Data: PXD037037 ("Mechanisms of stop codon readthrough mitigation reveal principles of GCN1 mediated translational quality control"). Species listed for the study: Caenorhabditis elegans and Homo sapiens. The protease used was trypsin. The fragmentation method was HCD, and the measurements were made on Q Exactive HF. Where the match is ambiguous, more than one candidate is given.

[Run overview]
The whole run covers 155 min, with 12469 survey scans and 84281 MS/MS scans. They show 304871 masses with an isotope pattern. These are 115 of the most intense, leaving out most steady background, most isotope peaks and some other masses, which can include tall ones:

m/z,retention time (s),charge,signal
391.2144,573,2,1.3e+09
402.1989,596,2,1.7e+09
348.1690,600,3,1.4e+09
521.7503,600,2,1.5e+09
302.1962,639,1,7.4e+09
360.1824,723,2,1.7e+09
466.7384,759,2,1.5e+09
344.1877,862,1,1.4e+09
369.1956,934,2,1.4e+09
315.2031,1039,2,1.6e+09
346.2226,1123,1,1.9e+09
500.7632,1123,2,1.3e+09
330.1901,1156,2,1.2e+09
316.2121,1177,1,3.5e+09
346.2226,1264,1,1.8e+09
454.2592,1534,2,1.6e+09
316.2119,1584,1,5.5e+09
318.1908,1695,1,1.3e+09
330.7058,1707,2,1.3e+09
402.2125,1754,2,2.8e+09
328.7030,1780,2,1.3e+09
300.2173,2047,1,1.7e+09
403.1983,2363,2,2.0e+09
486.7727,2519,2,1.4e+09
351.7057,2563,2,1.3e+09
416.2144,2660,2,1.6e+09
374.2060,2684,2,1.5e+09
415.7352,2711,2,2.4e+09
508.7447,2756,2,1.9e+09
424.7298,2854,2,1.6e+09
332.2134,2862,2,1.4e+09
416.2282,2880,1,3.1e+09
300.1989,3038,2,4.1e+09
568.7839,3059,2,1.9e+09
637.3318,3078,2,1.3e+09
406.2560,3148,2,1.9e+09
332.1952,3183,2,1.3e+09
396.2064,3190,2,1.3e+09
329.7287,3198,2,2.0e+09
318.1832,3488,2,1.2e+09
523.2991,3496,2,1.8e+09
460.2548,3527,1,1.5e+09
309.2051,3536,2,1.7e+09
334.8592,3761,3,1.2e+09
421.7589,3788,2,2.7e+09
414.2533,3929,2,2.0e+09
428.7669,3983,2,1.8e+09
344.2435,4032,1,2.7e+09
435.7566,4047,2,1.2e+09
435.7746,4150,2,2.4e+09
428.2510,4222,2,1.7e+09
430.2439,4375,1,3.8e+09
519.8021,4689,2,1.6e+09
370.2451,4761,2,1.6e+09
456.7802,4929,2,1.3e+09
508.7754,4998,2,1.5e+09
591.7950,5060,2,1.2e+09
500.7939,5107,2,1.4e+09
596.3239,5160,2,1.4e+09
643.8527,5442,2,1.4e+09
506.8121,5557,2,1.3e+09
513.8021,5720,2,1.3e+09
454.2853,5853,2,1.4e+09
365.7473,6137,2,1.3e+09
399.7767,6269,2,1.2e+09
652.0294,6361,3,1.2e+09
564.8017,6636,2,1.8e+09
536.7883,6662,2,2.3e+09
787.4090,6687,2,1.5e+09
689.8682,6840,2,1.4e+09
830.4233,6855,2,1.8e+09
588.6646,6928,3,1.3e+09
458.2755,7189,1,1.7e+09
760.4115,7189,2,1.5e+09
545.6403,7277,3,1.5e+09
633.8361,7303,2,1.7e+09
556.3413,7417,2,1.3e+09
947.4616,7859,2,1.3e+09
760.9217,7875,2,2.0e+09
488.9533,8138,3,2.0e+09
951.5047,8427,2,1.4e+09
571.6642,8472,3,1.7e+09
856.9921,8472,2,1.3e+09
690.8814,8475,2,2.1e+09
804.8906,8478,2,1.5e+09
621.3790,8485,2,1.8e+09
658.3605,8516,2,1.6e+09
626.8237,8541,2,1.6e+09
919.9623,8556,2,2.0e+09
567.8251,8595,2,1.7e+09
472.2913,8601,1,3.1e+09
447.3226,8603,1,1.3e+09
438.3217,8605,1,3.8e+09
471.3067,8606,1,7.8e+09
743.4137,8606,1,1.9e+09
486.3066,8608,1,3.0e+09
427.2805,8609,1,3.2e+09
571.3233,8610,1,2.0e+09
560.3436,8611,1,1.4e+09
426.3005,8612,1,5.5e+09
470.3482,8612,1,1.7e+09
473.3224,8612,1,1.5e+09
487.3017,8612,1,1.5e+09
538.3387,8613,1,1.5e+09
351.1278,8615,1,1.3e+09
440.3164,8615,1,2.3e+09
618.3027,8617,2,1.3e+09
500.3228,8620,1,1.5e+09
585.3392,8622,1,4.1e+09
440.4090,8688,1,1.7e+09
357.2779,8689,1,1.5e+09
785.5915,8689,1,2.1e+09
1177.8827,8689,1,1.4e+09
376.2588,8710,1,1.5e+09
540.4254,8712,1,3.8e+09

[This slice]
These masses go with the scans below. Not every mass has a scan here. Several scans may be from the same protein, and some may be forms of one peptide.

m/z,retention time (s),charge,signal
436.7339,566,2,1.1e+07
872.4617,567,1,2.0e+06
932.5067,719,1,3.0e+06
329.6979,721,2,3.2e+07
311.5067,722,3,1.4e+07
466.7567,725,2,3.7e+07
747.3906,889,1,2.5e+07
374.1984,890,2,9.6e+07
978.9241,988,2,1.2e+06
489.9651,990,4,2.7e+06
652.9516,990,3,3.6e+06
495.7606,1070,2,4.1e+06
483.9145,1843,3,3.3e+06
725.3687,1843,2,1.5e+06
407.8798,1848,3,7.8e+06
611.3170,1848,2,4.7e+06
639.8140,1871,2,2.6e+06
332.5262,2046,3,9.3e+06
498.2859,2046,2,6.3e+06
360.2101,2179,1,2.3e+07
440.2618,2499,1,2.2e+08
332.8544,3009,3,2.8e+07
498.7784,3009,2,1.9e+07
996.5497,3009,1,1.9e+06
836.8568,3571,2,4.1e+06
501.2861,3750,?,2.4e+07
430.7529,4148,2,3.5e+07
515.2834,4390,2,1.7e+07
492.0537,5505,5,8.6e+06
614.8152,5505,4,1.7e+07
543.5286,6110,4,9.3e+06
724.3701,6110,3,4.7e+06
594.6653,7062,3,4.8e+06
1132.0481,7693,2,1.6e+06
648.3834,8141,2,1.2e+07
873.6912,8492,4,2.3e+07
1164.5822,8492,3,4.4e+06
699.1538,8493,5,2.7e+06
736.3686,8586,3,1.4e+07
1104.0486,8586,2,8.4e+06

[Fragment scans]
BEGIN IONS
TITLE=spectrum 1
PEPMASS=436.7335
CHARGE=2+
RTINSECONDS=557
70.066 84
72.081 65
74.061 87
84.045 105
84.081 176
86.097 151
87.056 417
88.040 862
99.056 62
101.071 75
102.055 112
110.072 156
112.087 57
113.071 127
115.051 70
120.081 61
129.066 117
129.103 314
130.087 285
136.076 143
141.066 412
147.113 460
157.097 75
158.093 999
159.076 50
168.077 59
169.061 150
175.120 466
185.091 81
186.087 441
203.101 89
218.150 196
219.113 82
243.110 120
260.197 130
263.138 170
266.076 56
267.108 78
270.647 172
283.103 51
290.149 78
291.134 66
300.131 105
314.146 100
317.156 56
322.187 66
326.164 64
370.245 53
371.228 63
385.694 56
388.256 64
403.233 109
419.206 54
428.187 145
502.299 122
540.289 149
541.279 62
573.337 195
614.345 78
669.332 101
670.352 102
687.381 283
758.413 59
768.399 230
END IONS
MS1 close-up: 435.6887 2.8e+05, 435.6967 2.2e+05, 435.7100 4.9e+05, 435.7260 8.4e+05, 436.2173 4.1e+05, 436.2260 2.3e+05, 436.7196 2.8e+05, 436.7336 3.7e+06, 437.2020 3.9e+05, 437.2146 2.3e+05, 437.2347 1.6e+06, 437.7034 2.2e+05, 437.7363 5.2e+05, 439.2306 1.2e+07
Best hit: NANANQIK
Est. probability: 0.99
From: DnaJ homolog dnj-20 (dnj-20, Q8MPX3)
Peaks accounted for: {"158.093": "a2", "147.113": "y1", "186.087": "b2", "87.056": "a1", "129.103": "y1-H2O", "130.087": "y1-NH3", "687.381": "y6", "573.337": "y5", "84.081": "imm(K-NH3)", "86.097": "imm(L/I)", "169.061": "b2-NH3", "428.187": "int NANQ", "260.197": "y2", "502.299": "y4", "243.110": "int NQ", "84.045": "imm(Q-NH3)", "300.131": "b3", "670.352": "y6-NH3", "314.146": "int ANQ", "101.071": "imm(Q)", "388.256": "y3", "371.228": "y3-NH3", "758.413": "y7", "168.077": "b2-H2O", "370.245": "y3-H2O", "283.103": "b3-NH3"}

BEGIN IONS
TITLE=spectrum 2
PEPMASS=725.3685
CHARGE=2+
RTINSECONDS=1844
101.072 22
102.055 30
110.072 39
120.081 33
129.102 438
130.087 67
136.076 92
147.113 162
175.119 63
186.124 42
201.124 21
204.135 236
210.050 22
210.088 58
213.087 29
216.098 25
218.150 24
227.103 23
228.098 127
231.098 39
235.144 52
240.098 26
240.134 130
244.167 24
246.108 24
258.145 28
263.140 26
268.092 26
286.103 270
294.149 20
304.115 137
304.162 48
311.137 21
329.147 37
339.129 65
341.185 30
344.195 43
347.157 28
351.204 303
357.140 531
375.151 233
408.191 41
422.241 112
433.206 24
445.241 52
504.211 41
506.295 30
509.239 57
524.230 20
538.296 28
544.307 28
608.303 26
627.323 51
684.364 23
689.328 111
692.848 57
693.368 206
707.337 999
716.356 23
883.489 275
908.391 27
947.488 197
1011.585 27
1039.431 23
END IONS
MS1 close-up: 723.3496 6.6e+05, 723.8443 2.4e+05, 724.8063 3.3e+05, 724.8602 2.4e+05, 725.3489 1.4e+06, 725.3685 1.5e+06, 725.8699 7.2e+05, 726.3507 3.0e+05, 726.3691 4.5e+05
Best hit: GSTEKPEIVTGGM[Oxidation]K
Est. probability: 0.99
From: WD repeat-containing protein 74 (CELE_T06E6.1, O45757)
Peaks accounted for: {"357.140": "b4-H2O", "129.102": "y1-H2O", "883.489": "y9-CH4SO", "375.151": "b4", "693.368": "parent-CH4SO++", "947.488": "y9", "147.113": "y1", "240.134": "int VTG-H2O", "228.098": "b3-H2O", "130.087": "y1-NH3", "509.239": "y5", "445.241": "y5-CH4SO", "344.195": "y4-CH4SO", "408.191": "y4", "506.295": "y10-CH4SO++", "102.055": "imm(E)", "347.157": "a4", "258.145": "int VTG", "538.296": "y10++", "544.307": "y6-CH4SO", "1011.585": "y10-CH4SO", "608.303": "y6", "216.098": "int TGG", "246.108": "b3", "716.356": "parent-H2O++", "294.149": "y2"}

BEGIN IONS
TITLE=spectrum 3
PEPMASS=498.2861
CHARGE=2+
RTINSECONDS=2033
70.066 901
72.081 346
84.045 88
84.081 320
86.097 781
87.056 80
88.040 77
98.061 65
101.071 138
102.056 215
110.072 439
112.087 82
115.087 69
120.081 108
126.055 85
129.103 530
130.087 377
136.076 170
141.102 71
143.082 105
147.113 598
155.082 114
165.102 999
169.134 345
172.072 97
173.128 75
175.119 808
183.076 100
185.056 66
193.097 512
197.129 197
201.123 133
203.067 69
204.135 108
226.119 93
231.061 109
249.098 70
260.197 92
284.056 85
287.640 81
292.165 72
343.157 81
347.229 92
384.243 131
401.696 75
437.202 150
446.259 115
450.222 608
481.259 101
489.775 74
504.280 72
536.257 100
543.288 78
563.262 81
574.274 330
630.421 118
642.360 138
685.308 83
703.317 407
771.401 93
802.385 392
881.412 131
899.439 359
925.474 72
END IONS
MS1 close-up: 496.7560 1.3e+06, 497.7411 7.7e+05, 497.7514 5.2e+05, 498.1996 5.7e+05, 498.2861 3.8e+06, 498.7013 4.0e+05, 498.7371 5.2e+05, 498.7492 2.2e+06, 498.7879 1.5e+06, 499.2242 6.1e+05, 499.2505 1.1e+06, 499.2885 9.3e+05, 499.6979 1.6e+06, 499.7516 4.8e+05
Best hit: NGGHAVISIK
Est. probability: 0.99
From: rRNA 2'-O-methyltransferase fibrillarin (fib-1, Q22053)
Peaks accounted for: {"86.097": "imm(L/I)", "147.113": "y1", "129.103": "y1-H2O", "110.072": "imm(H)", "130.087": "y1-NH3", "72.081": "imm(V)", "84.081": "imm(K-NH3)", "384.243": "y7++", "630.421": "y6", "536.257": "b6", "172.072": "b2", "260.197": "y2", "347.229": "y3", "87.056": "a1", "489.775": "parent-NH3++"}

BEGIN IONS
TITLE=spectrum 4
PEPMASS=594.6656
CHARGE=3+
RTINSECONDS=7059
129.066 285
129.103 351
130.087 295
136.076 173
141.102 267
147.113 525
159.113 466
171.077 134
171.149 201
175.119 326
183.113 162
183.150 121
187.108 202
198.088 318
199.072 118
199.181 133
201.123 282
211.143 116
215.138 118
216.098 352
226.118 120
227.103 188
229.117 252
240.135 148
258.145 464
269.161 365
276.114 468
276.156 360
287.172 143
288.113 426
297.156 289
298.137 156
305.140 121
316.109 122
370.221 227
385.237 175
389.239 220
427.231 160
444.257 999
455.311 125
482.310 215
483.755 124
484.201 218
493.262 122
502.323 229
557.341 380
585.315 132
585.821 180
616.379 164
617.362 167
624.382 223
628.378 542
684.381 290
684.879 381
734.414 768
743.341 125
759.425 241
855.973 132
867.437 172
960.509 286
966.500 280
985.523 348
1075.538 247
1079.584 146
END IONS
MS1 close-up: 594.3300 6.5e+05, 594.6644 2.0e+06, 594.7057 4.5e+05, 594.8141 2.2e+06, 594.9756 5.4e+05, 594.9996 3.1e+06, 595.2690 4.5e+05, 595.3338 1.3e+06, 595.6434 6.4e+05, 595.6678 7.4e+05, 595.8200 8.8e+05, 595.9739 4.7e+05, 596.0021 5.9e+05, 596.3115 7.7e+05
Best hit: AGSVVNRIPEAADLLEK
Est. probability: 0.99
From: Bifunctional glyoxylate cycle protein (icl-1, Q10663)
Peaks accounted for: {"734.414": "y13++", "147.113": "y1", "258.145": "y2-H2O", "684.879": "y12++", "276.156": "y2", "216.098": "b3", "129.103": "y1-H2O", "985.523": "y9", "198.088": "b3-H2O", "130.087": "y1-NH3", "684.381": "b7", "297.156": "b4-H2O", "129.066": "b2", "759.425": "y7", "502.323": "y4", "370.221": "int VNR", "389.239": "y3", "484.201": "int PEAAD", "855.973": "y16++", "493.262": "y9++"}

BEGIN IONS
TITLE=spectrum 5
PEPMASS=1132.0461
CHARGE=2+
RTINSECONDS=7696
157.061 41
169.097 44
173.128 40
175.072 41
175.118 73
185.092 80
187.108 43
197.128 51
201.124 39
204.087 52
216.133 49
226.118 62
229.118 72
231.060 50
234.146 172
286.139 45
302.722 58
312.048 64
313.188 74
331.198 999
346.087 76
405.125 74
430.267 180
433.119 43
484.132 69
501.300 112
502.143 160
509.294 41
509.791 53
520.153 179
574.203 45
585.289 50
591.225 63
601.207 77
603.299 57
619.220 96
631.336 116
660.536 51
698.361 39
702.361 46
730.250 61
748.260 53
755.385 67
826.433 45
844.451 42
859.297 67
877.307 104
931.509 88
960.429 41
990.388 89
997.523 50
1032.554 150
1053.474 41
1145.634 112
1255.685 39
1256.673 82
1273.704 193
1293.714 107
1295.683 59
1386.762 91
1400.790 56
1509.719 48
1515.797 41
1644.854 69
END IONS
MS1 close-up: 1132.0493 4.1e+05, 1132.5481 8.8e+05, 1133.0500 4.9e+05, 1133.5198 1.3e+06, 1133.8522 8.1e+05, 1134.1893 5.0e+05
Best hit: SSDDDVEEIQITSETIAVPSK
Est. probability: 0.99
From: WD repeat-containing protein 74 (CELE_T06E6.1, O45757)
Peaks accounted for: {"331.198": "y3", "1273.704": "y12", "430.267": "y4", "520.153": "b5", "234.146": "y2", "502.143": "b5-H2O", "1032.554": "y10", "501.300": "y5", "1145.634": "y11", "877.307": "b8", "619.220": "b6", "1386.762": "y13", "990.388": "b9", "931.509": "y9", "1256.673": "y12-NH3", "185.092": "int PS", "601.207": "b6-H2O", "346.087": "int DDD", "405.125": "b4", "313.188": "y3-H2O", "229.118": "int VE", "1644.854": "y15", "859.297": "b8-H2O", "591.225": "a6", "730.250": "b7-H2O", "748.260": "b7", "197.128": "int VP", "231.060": "int DD", "216.133": "y2-H2O", "433.119": "int SDDD", "157.061": "b2-H2O", "175.072": "b2", "1515.797": "y14", "201.124": "int VE-CO", "1255.685": "y12-H2O"}

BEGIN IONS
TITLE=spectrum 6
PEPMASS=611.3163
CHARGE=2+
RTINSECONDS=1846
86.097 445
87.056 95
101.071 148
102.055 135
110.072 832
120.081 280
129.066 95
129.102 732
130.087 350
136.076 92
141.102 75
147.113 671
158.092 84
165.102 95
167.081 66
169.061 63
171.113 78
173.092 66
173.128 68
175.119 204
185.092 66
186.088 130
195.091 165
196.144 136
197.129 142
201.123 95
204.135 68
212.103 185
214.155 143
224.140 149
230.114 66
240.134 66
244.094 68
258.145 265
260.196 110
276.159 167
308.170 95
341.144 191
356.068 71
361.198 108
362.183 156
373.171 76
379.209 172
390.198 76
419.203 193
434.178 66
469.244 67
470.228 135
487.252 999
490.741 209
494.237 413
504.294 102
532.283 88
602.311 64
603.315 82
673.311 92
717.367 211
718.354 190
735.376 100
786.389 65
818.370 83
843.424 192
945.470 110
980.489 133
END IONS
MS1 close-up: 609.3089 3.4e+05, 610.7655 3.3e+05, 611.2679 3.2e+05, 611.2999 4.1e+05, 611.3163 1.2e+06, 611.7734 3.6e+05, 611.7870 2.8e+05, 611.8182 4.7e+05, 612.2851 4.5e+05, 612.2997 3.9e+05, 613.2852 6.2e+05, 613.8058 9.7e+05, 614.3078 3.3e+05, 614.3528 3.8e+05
Best hit: QLHGIADPNEK
Est. probability: 0.99
From: Elongation factor G, mitochondrial (gfm-1, Q9XV52)
Peaks accounted for: {"487.252": "y4", "110.072": "imm(H)", "129.102": "y1-H2O", "147.113": "y1", "86.097": "imm(L/I)", "130.087": "y1-NH3", "258.145": "y2-H2O", "717.367": "b7-H2O", "490.741": "y9++", "419.203": "b4-NH3", "843.424": "y8", "341.144": "int PNE", "718.354": "b7-NH3", "212.103": "int PN", "379.209": "b3", "276.159": "y2", "362.183": "b3-NH3", "224.140": "b2-H2O", "101.071": "a1", "214.155": "a2", "102.055": "imm(E)", "470.228": "y4-NH3", "980.489": "y9", "361.198": "b3-H2O", "735.376": "b7", "308.170": "int LHG", "87.056": "imm(N)", "673.311": "y6", "532.283": "b5-NH3", "603.315": "b6-NH3", "171.113": "int GI", "373.171": "y3-NH3", "390.198": "y3", "244.094": "int NE", "469.244": "y4-H2O", "786.389": "y7", "602.311": "parent-H2O++"}

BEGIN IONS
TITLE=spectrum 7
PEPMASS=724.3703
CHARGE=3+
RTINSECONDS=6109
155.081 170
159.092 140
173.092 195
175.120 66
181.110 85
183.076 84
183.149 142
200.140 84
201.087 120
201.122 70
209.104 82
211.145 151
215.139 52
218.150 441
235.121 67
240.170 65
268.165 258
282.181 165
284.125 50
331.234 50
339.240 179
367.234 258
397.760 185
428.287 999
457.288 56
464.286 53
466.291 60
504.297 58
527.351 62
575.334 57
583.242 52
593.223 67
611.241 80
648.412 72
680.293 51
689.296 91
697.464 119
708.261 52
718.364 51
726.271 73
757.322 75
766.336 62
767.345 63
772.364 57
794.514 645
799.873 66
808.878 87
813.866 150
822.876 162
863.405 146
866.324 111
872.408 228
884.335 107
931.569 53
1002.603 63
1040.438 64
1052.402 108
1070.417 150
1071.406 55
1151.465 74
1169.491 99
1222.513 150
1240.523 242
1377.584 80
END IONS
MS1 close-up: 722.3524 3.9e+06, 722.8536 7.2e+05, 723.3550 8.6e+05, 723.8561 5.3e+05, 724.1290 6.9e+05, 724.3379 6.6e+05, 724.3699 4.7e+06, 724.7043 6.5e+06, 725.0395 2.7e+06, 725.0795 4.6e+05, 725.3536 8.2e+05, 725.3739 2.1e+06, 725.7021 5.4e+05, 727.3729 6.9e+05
Best hit: EATDGHDGTWVAHPGLVPLAK
Est. probability: 0.99
From: Bifunctional glyoxylate cycle protein (icl-1, Q10663)
Peaks accounted for: {"428.287": "y4", "794.514": "y8", "218.150": "y2", "367.234": "int PGLV", "268.165": "int PGL", "1240.523": "b12", "872.408": "b17++", "173.092": "a2", "397.760": "y8++", "155.081": "int PG", "282.181": "int PLA", "822.876": "b16++", "211.145": "int PL", "813.866": "b16-H2O++", "1070.417": "b10", "1222.513": "b12-H2O", "863.405": "b17-H2O++", "183.149": "int PL-CO", "159.092": "imm(W)", "201.087": "b2", "697.464": "y7", "866.324": "b9-H2O", "1052.402": "b10-H2O", "884.335": "b9", "1169.491": "b11", "689.296": "b13++", "181.110": "int AH-CO", "183.076": "b2-H2O", "200.140": "y2-H2O", "209.104": "int AH", "611.241": "b6", "1377.584": "b13", "757.322": "b15-H2O++", "1151.465": "b11-H2O", "726.271": "b7", "201.122": "y2-NH3", "235.121": "int HP", "1002.603": "y10", "527.351": "y5", "766.336": "b15++", "466.291": "y9++", "931.569": "y9", "464.286": "int PGLVP", "708.261": "b7-H2O", "680.293": "b13-H2O++", "718.364": "parent-H2O+++", "284.125": "b3-H2O", "331.234": "y3"}

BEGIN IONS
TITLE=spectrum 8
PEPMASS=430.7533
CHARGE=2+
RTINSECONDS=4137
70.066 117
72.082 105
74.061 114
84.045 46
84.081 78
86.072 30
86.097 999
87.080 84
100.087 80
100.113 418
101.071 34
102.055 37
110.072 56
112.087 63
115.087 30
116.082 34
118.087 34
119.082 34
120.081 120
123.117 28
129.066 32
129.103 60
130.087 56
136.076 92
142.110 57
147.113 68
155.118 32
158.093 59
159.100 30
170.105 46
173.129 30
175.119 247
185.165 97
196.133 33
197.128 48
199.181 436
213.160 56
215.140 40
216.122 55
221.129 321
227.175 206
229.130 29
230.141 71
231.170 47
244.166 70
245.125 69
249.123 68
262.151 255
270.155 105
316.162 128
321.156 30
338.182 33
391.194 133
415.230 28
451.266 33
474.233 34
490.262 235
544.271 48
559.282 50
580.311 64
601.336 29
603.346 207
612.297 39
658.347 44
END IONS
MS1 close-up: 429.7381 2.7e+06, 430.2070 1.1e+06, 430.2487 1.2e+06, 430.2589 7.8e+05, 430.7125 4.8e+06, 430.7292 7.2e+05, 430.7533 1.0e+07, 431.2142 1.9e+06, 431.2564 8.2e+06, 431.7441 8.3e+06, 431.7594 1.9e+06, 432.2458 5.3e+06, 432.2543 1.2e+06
Best hit: TRLVESR
Est. probability: 0.90
From: tRNA pseudouridine(38/39) synthase (PUS3, Q9BZE2, Homo sapiens)
Peaks accounted for: {"86.097": "imm(L/I)", "262.151": "y2", "175.119": "y1", "490.262": "y4", "603.346": "y5", "391.194": "y3", "74.061": "a1", "72.082": "imm(V)", "245.125": "y2-NH3", "112.087": "imm(R-NH3)", "158.093": "y1-NH3", "84.045": "imm(E-H2O)", "102.055": "imm(E)"}

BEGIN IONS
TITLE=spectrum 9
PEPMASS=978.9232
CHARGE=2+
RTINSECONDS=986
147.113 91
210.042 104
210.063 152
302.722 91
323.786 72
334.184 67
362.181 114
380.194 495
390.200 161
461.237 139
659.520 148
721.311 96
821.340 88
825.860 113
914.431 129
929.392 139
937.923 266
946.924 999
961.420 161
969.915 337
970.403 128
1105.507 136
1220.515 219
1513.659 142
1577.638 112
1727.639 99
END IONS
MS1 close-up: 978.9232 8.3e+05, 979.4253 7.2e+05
Best hit: ELHPDRNQDDEM[Oxidation]ANEK
Est. probability: 0.90
From: DnaJ homolog dnj-20 (dnj-20, Q8MPX3)
Peaks accounted for: {"946.924": "parent-CH4SO++", "380.194": "b3", "969.915": "parent-H2O++", "390.200": "y3", "1513.659": "y13-CH4SO", "461.237": "y4", "1105.507": "b9", "970.403": "parent-NH3++", "362.181": "b3-H2O", "147.113": "y1"}

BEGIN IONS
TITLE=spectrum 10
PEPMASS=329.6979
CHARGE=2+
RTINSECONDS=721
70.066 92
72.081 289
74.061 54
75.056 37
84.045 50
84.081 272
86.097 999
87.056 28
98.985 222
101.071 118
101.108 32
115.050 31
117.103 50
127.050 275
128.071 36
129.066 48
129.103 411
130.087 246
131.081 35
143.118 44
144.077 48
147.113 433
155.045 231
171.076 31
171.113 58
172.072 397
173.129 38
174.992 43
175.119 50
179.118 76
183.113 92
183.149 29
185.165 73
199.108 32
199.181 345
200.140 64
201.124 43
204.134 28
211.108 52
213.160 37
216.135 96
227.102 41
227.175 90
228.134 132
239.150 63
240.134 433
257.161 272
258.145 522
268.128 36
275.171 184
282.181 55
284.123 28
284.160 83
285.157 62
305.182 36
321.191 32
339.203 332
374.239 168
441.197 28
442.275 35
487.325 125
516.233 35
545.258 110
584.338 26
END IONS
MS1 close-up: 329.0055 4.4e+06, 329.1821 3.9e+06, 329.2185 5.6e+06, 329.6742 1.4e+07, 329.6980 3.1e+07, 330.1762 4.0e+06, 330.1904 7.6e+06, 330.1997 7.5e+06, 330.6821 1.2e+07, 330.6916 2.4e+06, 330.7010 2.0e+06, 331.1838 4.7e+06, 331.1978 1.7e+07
Best hit: none found

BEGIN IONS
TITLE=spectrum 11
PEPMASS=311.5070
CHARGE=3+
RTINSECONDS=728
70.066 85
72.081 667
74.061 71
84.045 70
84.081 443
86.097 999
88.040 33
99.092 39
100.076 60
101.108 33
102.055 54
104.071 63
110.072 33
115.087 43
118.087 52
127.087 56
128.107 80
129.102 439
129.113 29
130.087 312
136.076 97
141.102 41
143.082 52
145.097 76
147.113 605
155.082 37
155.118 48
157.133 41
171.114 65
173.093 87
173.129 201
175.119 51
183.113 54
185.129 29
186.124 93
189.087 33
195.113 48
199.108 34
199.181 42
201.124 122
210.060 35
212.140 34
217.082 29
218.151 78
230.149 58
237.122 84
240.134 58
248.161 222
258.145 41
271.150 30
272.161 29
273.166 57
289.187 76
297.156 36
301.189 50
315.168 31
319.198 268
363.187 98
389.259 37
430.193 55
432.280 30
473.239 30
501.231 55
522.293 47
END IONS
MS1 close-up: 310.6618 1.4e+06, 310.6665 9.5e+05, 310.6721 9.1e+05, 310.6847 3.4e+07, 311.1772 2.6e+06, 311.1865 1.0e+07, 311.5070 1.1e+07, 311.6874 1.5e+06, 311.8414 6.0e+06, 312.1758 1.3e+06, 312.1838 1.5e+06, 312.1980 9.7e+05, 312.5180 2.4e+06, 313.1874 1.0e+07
Best hit: GKEDALATK
Est. probability: 0.99
From: rRNA 2'-O-methyltransferase fibrillarin (fib-1, Q22053)
Peaks accounted for: {"86.097": "imm(L/I)", "147.113": "y1", "84.081": "imm(K-NH3)", "129.102": "y1-H2O", "130.087": "y1-NH3", "319.198": "y3", "248.161": "y2", "186.124": "b2", "173.093": "int AT", "145.097": "int AT-CO", "74.061": "y1++", "84.045": "imm(E-H2O)", "230.149": "y2-H2O", "240.134": "int KE-H2O", "430.193": "b4", "501.231": "b5", "102.055": "imm(E)", "301.189": "y3-H2O", "258.145": "int KE", "157.133": "int AL-CO", "155.082": "int AT-H2O", "297.156": "b3-H2O", "101.108": "imm(K)", "88.040": "imm(D)", "315.168": "b3", "432.280": "y4", "473.239": "a5", "185.129": "int AL"}

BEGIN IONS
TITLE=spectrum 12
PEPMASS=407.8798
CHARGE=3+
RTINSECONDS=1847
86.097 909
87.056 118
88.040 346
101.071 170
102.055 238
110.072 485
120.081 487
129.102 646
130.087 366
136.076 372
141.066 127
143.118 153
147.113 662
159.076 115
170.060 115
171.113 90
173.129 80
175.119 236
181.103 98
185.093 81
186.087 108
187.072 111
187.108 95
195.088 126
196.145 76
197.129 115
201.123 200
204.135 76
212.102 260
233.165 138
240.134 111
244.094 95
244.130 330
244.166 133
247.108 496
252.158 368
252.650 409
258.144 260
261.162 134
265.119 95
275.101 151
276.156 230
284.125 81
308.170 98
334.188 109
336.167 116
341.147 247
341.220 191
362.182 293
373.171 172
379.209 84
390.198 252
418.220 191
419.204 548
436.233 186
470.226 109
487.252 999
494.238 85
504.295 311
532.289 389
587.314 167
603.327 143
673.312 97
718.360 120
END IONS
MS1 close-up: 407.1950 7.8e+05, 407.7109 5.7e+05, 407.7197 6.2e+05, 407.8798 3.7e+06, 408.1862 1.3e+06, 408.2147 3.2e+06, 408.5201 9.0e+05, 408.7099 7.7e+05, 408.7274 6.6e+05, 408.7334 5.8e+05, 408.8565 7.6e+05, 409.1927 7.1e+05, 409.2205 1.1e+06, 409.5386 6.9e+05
Same neutral mass as scan 6, at another charge and at about the same time. Recurring here: that scan's b3, y1, y2, y3, y4 and y6.
Best hit: QLHGIADPNEK
Est. probability: 0.99
From: Elongation factor G, mitochondrial (gfm-1, Q9XV52)
Peaks accounted for: {"487.252": "y4", "86.097": "imm(L/I)", "147.113": "y1", "129.102": "y1-H2O", "419.204": "b4-NH3", "110.072": "imm(H)", "532.289": "b5-NH3", "130.087": "y1-NH3", "88.040": "imm(D)", "244.130": "y4++", "362.182": "b3-NH3", "212.102": "int PN", "258.144": "y2-H2O", "390.198": "y3", "341.147": "int PNE", "102.055": "imm(E)", "276.156": "y2", "418.220": "b4-H2O", "436.233": "b4", "373.171": "y3-NH3", "101.071": "a1", "143.118": "int GI-CO", "603.327": "b6-NH3", "195.088": "int HG", "718.360": "b7-NH3", "87.056": "imm(N)", "159.076": "int AD-CO", "187.072": "int AD", "470.226": "y4-NH3", "308.170": "int LHG", "181.103": "b3-H2O++", "673.312": "y6", "244.094": "int NE", "171.113": "int GI", "379.209": "b3", "284.125": "int ADP"}

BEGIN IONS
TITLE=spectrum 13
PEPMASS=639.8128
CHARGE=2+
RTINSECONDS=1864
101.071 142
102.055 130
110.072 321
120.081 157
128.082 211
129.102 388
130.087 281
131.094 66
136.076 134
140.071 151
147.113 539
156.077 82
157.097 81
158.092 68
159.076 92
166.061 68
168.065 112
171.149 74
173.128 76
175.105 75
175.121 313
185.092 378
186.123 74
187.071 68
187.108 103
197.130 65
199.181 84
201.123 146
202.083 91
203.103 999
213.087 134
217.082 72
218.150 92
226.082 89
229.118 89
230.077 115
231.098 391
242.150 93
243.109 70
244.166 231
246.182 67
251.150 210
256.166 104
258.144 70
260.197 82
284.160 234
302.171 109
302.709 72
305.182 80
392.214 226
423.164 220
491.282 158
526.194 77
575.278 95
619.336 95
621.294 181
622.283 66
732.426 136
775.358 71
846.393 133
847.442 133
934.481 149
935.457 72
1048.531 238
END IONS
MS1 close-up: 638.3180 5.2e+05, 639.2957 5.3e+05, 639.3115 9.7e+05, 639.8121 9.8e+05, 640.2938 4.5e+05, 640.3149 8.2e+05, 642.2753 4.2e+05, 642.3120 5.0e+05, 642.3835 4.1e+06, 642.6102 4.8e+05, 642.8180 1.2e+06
Best hit: TENSDLQVSSAK
Est. probability: 0.99
From: Glycosyl hydrolase family 63 C-terminal domain-containing protein (CELE_R03E9.2, Q21662)
Peaks accounted for: {"203.103": "a2", "147.113": "y1", "231.098": "b2", "129.102": "y1-H2O", "130.087": "y1-NH3", "1048.531": "y10", "392.214": "y4", "491.282": "y5", "934.481": "y9", "201.123": "y2-NH3", "101.071": "imm(Q)", "732.426": "y7", "213.087": "b2-H2O", "847.442": "y8", "102.055": "imm(E)", "619.336": "y6", "218.150": "y2", "305.182": "y3"}

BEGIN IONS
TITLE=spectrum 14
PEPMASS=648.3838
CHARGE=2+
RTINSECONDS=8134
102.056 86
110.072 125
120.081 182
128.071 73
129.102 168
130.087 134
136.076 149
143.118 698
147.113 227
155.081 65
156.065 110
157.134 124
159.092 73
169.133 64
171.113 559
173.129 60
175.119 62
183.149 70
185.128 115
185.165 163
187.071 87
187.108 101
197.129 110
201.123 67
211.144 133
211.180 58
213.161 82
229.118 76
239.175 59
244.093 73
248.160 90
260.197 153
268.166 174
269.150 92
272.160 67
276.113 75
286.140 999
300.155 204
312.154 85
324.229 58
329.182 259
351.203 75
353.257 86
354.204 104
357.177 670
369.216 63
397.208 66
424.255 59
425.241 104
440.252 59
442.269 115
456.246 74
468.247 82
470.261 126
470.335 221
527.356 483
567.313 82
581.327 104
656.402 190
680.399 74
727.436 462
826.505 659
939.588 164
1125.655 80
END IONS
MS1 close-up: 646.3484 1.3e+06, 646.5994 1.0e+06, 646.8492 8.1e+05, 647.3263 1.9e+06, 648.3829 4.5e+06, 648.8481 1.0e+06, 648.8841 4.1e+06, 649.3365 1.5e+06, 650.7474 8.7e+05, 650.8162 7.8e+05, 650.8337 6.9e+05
Best hit: GLDAIVAEGPLIK
Est. probability: 0.99
From: Elongation factor G, mitochondrial (gfm-1, Q9XV52)
Peaks accounted for: {"286.140": "b3", "143.118": "a2", "357.177": "b4", "826.505": "y8", "171.113": "b2", "527.356": "y5", "727.436": "y7", "329.182": "a4", "147.113": "y1", "470.335": "y4", "300.155": "int LDA", "656.402": "y6", "268.166": "int GPL", "129.102": "y1-H2O", "939.588": "y9", "185.165": "int IV-CO", "260.197": "y2", "130.087": "y1-NH3", "211.144": "int PL", "470.261": "b5", "157.134": "int AI-CO", "442.269": "a5", "185.128": "int AI", "187.071": "int DA", "102.056": "imm(E)", "213.161": "int IV", "1125.655": "y11", "229.118": "int LD", "183.149": "int PL-CO", "201.123": "int LD-CO", "397.208": "int EGPL", "155.081": "int GP", "324.229": "int PLI"}

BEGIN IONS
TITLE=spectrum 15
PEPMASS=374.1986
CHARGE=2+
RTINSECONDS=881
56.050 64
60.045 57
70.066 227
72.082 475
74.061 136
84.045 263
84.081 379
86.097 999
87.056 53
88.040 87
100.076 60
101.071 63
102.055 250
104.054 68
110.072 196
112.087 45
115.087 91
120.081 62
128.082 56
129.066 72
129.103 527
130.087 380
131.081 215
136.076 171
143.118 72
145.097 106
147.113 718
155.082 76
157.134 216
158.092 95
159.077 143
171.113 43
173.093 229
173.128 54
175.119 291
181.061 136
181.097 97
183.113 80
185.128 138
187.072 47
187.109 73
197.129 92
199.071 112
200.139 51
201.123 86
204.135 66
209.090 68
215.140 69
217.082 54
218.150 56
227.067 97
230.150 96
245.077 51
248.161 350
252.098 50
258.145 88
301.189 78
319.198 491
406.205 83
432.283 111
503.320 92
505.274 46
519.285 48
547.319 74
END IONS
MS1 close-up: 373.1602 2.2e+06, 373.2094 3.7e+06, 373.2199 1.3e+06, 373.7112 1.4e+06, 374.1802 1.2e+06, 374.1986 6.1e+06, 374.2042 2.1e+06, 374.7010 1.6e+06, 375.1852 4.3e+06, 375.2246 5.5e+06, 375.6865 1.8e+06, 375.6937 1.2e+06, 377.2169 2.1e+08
Relative to scan 11, the neutral mass is about 185.12 Da lighter. Shared peaks include that scan's y1, y2, y3 and y4. Shifted by that mass: that scan's b4 to 245.077 (b2 here).
Best hit: EDALATK
Est. probability: 0.95
From: rRNA 2'-O-methyltransferase fibrillarin (fib-1, Q22053)
Peaks accounted for: {"86.097": "imm(L/I)", "147.113": "y1", "129.103": "y1-H2O", "319.198": "y3", "130.087": "y1-NH3", "84.081": "imm(K-NH3)", "248.161": "y2", "84.045": "imm(E-H2O)", "102.055": "a1", "74.061": "imm(T)", "432.283": "y4", "227.067": "b2-H2O", "230.150": "y2-H2O", "503.320": "y5", "88.040": "imm(D)", "301.189": "y3-H2O", "217.082": "a2", "245.077": "b2"}

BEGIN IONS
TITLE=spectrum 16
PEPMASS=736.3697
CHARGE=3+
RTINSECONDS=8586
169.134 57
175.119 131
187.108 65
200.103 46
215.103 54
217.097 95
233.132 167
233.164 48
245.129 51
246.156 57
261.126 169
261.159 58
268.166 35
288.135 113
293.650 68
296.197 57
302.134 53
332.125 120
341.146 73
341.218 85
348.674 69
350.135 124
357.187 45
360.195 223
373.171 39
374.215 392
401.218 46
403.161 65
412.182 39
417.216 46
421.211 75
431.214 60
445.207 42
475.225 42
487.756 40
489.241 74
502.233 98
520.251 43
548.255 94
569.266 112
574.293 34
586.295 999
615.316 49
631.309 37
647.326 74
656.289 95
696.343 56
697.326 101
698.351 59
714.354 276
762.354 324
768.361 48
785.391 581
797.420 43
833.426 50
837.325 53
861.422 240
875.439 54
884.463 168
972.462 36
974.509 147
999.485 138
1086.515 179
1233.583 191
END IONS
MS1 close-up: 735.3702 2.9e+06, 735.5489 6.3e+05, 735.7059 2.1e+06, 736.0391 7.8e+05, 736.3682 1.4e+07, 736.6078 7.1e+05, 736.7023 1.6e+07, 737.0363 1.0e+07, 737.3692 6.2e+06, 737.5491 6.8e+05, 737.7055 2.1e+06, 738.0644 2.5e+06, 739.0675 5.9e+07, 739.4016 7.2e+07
Best hit: M[Oxidation]LVGMVDVIFSDVAQPDQAR
Est. probability: 0.99
From: rRNA 2'-O-methyltransferase fibrillarin (fib-1, Q22053)
Peaks accounted for: {"586.295": "y5", "785.391": "y7", "374.215": "y3", "762.354": "b7", "714.354": "y6", "861.422": "b8", "360.195": "b3", "1233.583": "y11", "1086.515": "y10", "261.126": "b2", "884.463": "y8", "233.132": "a2", "974.509": "b9", "999.485": "y9", "175.119": "y1", "350.135": "int FSD", "332.125": "int FSD-H2O", "288.135": "int VGM", "569.266": "y5-NH3", "697.326": "y6-NH3", "548.255": "b5", "647.326": "b6", "489.241": "y4", "341.146": "int QPD", "348.674": "y6-H2O++", "293.650": "y5++", "187.108": "int VD-CO", "698.351": "b7-CH4SO", "261.159": "int IF", "246.156": "y2", "296.197": "b3-CH4SO", "696.343": "y6-H2O", "215.103": "int VD", "302.134": "int SDV", "833.426": "a8", "768.361": "y7-NH3", "233.164": "int IF-CO", "417.216": "b4", "200.103": "int AQ", "357.187": "y3-NH3", "797.420": "b8-CH4SO", "412.182": "int AQPD", "373.171": "int SDVA"}

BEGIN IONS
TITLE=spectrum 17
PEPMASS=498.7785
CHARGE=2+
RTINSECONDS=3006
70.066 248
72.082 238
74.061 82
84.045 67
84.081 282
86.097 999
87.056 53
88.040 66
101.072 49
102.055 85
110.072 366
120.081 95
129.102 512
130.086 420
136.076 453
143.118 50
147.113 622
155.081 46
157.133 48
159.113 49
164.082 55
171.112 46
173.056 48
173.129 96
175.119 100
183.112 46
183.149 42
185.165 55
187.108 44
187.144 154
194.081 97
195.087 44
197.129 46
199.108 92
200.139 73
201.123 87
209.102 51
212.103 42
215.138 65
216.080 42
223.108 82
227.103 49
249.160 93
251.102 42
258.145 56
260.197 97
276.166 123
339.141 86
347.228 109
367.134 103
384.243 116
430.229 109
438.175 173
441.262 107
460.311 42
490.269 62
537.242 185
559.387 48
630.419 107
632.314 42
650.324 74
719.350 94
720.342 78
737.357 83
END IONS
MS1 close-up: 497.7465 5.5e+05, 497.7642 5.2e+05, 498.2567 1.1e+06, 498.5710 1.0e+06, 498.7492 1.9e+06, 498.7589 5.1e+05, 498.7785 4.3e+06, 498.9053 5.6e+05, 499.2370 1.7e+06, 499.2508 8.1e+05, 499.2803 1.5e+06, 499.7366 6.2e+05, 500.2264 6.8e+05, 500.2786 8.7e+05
Relative to scan 3, this peptide measures about 0.98 Da heavier. Recurring here: that scan's y1, y2, y3, y6 and y7++. Shifted by that mass: that scan's b2 to 173.056, b6 to 537.242.
Best hit: N[Deamidated]GGHAVISIK
Est. probability: 0.99
From: rRNA 2'-O-methyltransferase fibrillarin (fib-1, Q22053)
Peaks accounted for: {"86.097": "imm(L/I)", "147.113": "y1", "129.102": "y1-H2O", "130.086": "y1-NH3", "110.072": "imm(H)", "84.081": "imm(K-NH3)", "72.082": "imm(V)", "537.242": "b6", "438.175": "b5", "384.243": "y7++", "347.228": "y3", "441.262": "y9++", "630.419": "y6", "367.134": "b4", "260.197": "y2", "173.129": "int IS-CO", "719.350": "b8-H2O", "201.123": "int IS", "339.141": "a4", "737.357": "b8", "650.324": "b7", "88.040": "a1", "490.269": "parent-NH3++", "209.102": "int HA", "143.118": "int AV-CO", "559.387": "y5", "173.056": "b2", "171.112": "int AV", "183.112": "int IS-H2O", "195.087": "int GH", "460.311": "y4", "632.314": "b7-H2O"}

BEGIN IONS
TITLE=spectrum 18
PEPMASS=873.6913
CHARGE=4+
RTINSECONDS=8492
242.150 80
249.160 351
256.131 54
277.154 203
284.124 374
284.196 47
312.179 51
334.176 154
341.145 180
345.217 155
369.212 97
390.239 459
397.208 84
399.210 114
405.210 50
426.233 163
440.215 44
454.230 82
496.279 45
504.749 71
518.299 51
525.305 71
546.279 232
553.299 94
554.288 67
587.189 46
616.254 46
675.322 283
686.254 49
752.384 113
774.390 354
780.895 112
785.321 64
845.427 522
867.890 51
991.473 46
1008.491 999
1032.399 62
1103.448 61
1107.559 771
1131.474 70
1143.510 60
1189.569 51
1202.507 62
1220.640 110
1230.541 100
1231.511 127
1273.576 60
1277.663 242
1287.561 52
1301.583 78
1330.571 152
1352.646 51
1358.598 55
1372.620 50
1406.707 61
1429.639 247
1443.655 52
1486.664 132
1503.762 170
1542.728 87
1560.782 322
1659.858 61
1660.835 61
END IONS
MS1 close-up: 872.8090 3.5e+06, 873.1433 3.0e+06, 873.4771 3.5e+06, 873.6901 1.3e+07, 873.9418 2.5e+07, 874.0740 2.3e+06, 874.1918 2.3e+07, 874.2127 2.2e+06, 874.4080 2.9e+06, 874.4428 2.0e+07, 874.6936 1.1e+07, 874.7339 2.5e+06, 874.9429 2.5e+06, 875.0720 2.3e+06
Best hit: LLYLGAASGTTVSHC[Carbamidomethyl]SDVVGPEGIVYAVEFSHR
Est. probability: 0.90
From: rRNA 2'-O-methyltransferase fibrillarin (fib-1, Q22053)
Peaks accounted for: {"1008.491": "y8", "1107.559": "y9", "845.427": "y7", "390.239": "b3", "284.124": "int GPE", "774.390": "y6", "249.160": "int LY-CO", "1560.782": "y14", "675.322": "y5", "1277.663": "y11", "546.279": "y4", "277.154": "int LY", "341.145": "int GPEG", "1503.762": "y13", "334.176": "int YLG", "399.210": "y3", "752.384": "y13++", "780.895": "y14++", "1220.640": "y10", "397.208": "int PEGI", "242.150": "int LGA", "504.749": "y8++", "554.288": "y9++", "1406.707": "y12", "1659.858": "y15", "312.179": "y2", "405.210": "int YLGA", "991.473": "y8-NH3", "496.279": "int PEGIV"}

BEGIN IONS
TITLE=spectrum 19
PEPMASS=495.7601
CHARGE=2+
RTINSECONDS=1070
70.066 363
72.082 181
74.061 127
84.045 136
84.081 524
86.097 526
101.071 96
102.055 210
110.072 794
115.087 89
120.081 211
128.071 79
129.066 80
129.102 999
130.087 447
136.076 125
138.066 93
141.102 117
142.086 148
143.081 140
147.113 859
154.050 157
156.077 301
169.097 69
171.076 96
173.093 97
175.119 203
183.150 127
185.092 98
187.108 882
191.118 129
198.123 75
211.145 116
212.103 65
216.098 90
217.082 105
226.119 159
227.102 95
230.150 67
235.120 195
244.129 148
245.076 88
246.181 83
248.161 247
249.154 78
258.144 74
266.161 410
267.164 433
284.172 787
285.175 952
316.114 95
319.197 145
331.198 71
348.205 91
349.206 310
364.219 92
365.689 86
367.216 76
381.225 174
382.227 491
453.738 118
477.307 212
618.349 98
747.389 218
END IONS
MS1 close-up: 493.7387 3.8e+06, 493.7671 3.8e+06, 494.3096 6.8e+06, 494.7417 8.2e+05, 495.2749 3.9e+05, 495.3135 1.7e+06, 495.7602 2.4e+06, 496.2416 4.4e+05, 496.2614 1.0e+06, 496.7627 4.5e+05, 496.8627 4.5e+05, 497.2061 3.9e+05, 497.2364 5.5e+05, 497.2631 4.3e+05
Compared with scan 11, this peptide measures about 58.01 Da heavier. Recurring here: scan 11's y1, y2 and y3. Moved by the same mass: scan 11's b2 to 244.129.
Best hit: GK[Carboxymethyl]EDALATK
Est. probability: 0.75
From: rRNA 2'-O-methyltransferase fibrillarin (fib-1, Q22053), if the peptide is right
Peaks accounted for: {"129.102": "y1-H2O", "147.113": "y1", "86.097": "imm(L/I)", "84.081": "imm(K-NH3)", "130.087": "y1-NH3", "248.161": "y2", "747.389": "y7", "102.055": "imm(E)", "226.119": "b2-H2O", "244.129": "b2", "319.197": "y3", "84.045": "imm(E-H2O)", "74.061": "imm(T)", "618.349": "y6", "227.102": "b2-NH3", "316.114": "int EDA", "365.689": "y7-NH3++", "230.150": "y2-H2O"}

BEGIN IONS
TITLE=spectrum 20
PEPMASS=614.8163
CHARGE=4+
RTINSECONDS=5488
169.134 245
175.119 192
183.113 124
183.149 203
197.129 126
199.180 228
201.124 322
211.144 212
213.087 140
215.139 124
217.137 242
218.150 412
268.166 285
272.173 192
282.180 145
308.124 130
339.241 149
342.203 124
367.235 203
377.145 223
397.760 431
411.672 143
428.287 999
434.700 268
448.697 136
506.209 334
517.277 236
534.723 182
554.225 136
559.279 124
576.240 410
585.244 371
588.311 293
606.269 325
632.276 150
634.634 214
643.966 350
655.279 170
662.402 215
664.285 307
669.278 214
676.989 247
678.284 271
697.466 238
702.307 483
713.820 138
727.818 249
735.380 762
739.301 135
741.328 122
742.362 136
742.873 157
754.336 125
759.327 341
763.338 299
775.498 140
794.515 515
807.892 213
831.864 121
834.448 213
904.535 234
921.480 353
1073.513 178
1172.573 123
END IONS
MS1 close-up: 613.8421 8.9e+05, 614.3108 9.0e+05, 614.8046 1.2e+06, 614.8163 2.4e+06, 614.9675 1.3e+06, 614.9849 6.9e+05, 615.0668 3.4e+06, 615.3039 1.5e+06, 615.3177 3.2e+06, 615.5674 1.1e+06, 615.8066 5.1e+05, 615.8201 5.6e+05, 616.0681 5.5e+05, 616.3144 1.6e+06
Compared with scan 7, the neutral mass is about 285.15 Da heavier. Shared peaks include scan 7's y2, y4, y7, y8 and y8++. Shifted by that mass, divided by the ion's charge: scan 7's b13++ to 831.864 (b15++ here).
Best hit: EREATDGHDGTWVAHPGLVPLAK
Est. probability: 0.99
From: Bifunctional glyoxylate cycle protein (icl-1, Q10663)
Peaks accounted for: {"428.287": "y4", "794.515": "y8", "702.307": "b6", "397.760": "y8++", "218.150": "y2", "576.240": "b11-H2O++", "585.244": "b11++", "643.966": "b18+++", "759.327": "b7", "506.209": "b9++", "606.269": "b17+++", "201.124": "y2-NH3", "763.338": "b14++", "268.166": "int PGL", "678.284": "b12++", "727.818": "b13++", "676.989": "b19+++", "169.134": "int VP-CO", "697.466": "y7", "669.278": "b12-H2O++", "211.144": "int PL", "183.149": "int PL-CO", "367.235": "int PGLV", "534.723": "b10++", "282.180": "int PLA", "448.697": "b8++", "197.129": "int VP", "754.336": "b14-H2O++", "831.864": "b15++"}

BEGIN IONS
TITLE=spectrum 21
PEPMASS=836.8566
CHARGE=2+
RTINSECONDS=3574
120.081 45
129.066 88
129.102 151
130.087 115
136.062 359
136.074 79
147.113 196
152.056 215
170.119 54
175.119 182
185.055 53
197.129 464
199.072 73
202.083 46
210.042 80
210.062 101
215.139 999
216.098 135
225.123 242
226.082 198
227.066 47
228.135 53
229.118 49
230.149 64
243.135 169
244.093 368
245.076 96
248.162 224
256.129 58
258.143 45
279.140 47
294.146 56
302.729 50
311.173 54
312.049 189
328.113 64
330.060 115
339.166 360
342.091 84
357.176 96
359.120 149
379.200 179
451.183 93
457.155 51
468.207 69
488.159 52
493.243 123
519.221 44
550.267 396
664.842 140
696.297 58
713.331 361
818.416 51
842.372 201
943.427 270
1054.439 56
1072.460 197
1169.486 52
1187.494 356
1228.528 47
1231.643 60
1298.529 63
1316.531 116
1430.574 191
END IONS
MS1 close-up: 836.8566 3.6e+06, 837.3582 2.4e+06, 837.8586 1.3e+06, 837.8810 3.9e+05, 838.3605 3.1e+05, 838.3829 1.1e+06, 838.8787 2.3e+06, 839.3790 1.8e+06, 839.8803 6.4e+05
Best hit: EINEDETEYGNMTK
Est. probability: 0.99
From: WD repeat-containing protein 74 (CELE_T06E6.1, O45757)
Peaks accounted for: {"215.139": "a2", "550.267": "y5", "244.093": "int NE", "713.331": "y6", "339.166": "b3-H2O", "1187.494": "y10", "943.427": "y8", "225.123": "b2-H2O", "248.162": "y2", "842.372": "y7", "226.082": "int NE-H2O", "1072.460": "y9", "147.113": "y1", "1430.574": "y12", "379.200": "y3", "243.135": "b2", "129.102": "y1-H2O", "359.120": "int NED", "216.098": "int NE-CO", "493.243": "y4", "1316.531": "y11", "130.087": "y1-NH3", "245.076": "int ED", "357.176": "b3", "451.183": "int TEYG", "136.074": "imm(Y)", "468.207": "b4-H2O", "230.149": "y2-H2O", "1298.529": "y11-H2O", "696.297": "y6-NH3", "1054.439": "y9-H2O", "228.135": "int IN", "488.159": "int NEDE", "1169.486": "y10-H2O", "227.066": "int ED-H2O"}

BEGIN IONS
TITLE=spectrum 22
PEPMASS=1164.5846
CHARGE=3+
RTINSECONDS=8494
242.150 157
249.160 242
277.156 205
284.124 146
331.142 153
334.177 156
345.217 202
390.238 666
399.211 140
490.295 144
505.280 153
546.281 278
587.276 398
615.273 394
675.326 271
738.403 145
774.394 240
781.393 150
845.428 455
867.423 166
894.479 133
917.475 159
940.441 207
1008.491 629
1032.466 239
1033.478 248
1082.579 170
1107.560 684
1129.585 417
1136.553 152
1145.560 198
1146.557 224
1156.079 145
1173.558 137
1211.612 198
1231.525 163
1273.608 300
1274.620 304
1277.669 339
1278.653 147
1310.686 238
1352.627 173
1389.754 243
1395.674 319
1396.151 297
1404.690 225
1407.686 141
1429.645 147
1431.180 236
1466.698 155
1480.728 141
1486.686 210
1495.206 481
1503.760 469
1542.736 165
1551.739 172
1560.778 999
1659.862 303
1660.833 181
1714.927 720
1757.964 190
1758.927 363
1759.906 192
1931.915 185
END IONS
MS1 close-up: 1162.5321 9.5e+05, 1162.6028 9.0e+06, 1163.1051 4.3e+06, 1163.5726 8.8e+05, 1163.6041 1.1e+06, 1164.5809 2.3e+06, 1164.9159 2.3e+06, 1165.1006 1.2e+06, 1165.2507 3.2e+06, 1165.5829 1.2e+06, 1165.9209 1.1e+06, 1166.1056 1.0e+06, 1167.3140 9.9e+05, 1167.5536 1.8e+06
The same neutral mass as scan 18, in a different charge state and at about the same time. Shared peaks include that scan's y6, y7, y8, y9, y11, y13, y14 and y15.
Best hit: LLYLGAASGTTVSHC[Carbamidomethyl]SDVVGPEGIVYAVEFSHR
Est. probability: 0.98
From: rRNA 2'-O-methyltransferase fibrillarin (fib-1, Q22053)
Peaks accounted for: {"1560.778": "y14", "1107.560": "y9", "390.238": "b3", "1008.491": "y8", "1495.206": "y29++", "1503.760": "y13", "845.428": "y7", "1758.927": "y16", "1277.669": "y11", "1395.674": "y26++", "1659.862": "y15", "546.281": "y4", "675.326": "y5", "249.160": "int LY-CO", "774.394": "y6", "1431.180": "y27++", "1486.686": "y29-NH3++", "277.156": "int LY", "1551.739": "y30++", "867.423": "b17++", "1542.736": "y30-H2O++", "242.150": "int LGA", "334.177": "int YLG", "1466.698": "y28++", "1136.553": "b23++", "284.124": "int GPE", "399.211": "y3"}

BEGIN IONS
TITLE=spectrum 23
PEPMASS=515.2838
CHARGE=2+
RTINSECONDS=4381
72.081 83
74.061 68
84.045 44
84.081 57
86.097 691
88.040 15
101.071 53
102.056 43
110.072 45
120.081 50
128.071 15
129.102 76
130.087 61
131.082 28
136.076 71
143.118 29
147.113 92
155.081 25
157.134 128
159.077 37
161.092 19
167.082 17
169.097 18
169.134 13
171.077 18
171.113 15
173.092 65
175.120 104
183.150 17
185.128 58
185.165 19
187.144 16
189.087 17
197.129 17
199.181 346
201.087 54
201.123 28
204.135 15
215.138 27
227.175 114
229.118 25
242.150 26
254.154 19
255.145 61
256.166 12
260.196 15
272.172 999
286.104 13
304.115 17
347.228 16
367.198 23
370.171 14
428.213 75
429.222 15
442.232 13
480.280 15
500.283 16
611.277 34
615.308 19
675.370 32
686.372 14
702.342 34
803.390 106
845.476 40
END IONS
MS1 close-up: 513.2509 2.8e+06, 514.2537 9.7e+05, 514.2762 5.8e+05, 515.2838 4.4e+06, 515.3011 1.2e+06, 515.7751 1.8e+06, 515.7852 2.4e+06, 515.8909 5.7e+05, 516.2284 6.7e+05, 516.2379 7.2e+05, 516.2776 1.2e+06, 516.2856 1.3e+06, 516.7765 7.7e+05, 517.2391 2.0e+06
Best hit: LLTSDIDPR
Est. probability: 0.99
From: Bifunctional glyoxylate cycle protein (icl-1, Q10663)
Peaks accounted for: {"272.172": "y2", "86.097": "imm(L/I)", "199.181": "a2", "227.175": "b2", "803.390": "y7", "175.120": "y1", "74.061": "imm(T)", "255.145": "y2-NH3", "702.342": "y6", "201.123": "int DI-CO", "215.138": "int LT", "229.118": "int DI", "161.092": "int TS-CO", "615.308": "y5", "171.077": "int TS-H2O", "197.129": "int LT-H2O", "189.087": "int TS", "304.115": "int TSD", "187.144": "int LT-CO", "500.283": "y4", "88.040": "imm(D)", "370.171": "y3-NH3", "286.104": "int TSD-H2O"}
Apparently also in the isolation window: ALGIAQESLK [z=2] - y1 147.113, b2 185.128, b3 242.150, y2 260.196, y3 347.228, y6 675.370, y8 845.476

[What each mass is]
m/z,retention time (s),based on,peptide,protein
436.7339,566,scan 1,NANANQIK,dnj-20
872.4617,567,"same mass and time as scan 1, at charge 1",NANANQIK,dnj-20
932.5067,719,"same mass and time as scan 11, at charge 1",GKEDALATK,fib-1
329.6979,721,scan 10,not assigned,-
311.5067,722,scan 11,GKEDALATK,fib-1
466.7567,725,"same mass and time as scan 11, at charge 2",GKEDALATK,fib-1
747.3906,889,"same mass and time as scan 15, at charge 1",EDALATK,fib-1
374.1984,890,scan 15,EDALATK,fib-1
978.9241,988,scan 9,ELHPDRNQDDEM[Oxidation]ANEK,dnj-20
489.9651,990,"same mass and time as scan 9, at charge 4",ELHPDRNQDDEM[Oxidation]ANEK,dnj-20
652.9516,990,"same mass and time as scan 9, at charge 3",ELHPDRNQDDEM[Oxidation]ANEK,dnj-20
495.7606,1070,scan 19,GK[Carboxymethyl]EDALATK (uncertain),"fib-1, if the peptide is right"
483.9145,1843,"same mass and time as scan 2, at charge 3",GSTEKPEIVTGGM[Oxidation]K,WD repeat-containing protein 74 (O45757)
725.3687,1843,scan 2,GSTEKPEIVTGGM[Oxidation]K,WD repeat-containing protein 74 (O45757)
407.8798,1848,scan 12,QLHGIADPNEK,gfm-1
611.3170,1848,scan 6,QLHGIADPNEK,gfm-1
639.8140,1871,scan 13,TENSDLQVSSAK,Glycosyl hydrolase family 63 C-terminal domain-containing protein (Q21662)
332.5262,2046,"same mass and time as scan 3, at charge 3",NGGHAVISIK,fib-1
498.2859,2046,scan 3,NGGHAVISIK,fib-1
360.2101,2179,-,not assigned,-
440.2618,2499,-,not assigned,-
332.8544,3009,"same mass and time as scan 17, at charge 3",N[Deamidated]GGHAVISIK,fib-1
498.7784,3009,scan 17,N[Deamidated]GGHAVISIK,fib-1
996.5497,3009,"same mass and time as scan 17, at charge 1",N[Deamidated]GGHAVISIK,fib-1
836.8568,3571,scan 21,EINEDETEYGNMTK,WD repeat-containing protein 74 (O45757)
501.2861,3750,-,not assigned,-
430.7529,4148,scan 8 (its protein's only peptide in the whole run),TRLVESR,PUS3 (rests on one peptide)
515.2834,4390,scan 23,LLTSDIDPR,icl-1
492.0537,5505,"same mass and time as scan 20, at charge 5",EREATDGHDGTWVAHPGLVPLAK,icl-1
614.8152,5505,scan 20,EREATDGHDGTWVAHPGLVPLAK,icl-1
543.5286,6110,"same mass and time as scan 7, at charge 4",EATDGHDGTWVAHPGLVPLAK,icl-1
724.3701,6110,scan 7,EATDGHDGTWVAHPGLVPLAK,icl-1
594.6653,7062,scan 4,AGSVVNRIPEAADLLEK,icl-1
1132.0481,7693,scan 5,SSDDDVEEIQITSETIAVPSK,WD repeat-containing protein 74 (O45757)
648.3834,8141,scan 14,GLDAIVAEGPLIK,gfm-1
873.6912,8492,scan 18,LLYLGAASGTTVSHC[Carbamidomethyl]SDVVGPEGIVYAVEFSHR,fib-1
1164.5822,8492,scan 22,LLYLGAASGTTVSHC[Carbamidomethyl]SDVVGPEGIVYAVEFSHR,fib-1
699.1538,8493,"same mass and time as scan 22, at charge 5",LLYLGAASGTTVSHC[Carbamidomethyl]SDVVGPEGIVYAVEFSHR,fib-1
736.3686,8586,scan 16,M[Oxidation]LVGMVDVIFSDVAQPDQAR,fib-1
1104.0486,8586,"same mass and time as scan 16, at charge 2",M[Oxidation]LVGMVDVIFSDVAQPDQAR,fib-1

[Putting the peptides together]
- Scans 1 and 9: 2 peptides of DnaJ homolog dnj-20 (dnj-20, Q8MPX3). These scans cover residues 34-41 and 50-65 of its 355 residues.
- Scans 2, 5 and 21: 3 peptides of WD repeat-containing protein 74 (CELE_T06E6.1, O45757). These scans cover residues 126-139, 321-334 and 369-389 of its 431 residues.
- Scans 3, 11, 15, 16, 17, 18 and 22: 5 peptides of rRNA 2'-O-methyltransferase fibrillarin (fib-1, Q22053). These scans cover residues 132-140, 194-226, 256-275 and 287-296 of its 352 residues. Scan 19 may belong here too.
- Scans 4, 7, 20 and 23: 4 peptides of Bifunctional glyoxylate cycle protein (icl-1, Q10663). These scans cover residues 235-243, 790-812 and 928-944 of its 968 residues.
- Scans 6, 12 and 14: 2 peptides of Elongation factor G, mitochondrial (gfm-1, Q9XV52). These scans cover residues 586-598 and 734-744 of its 750 residues.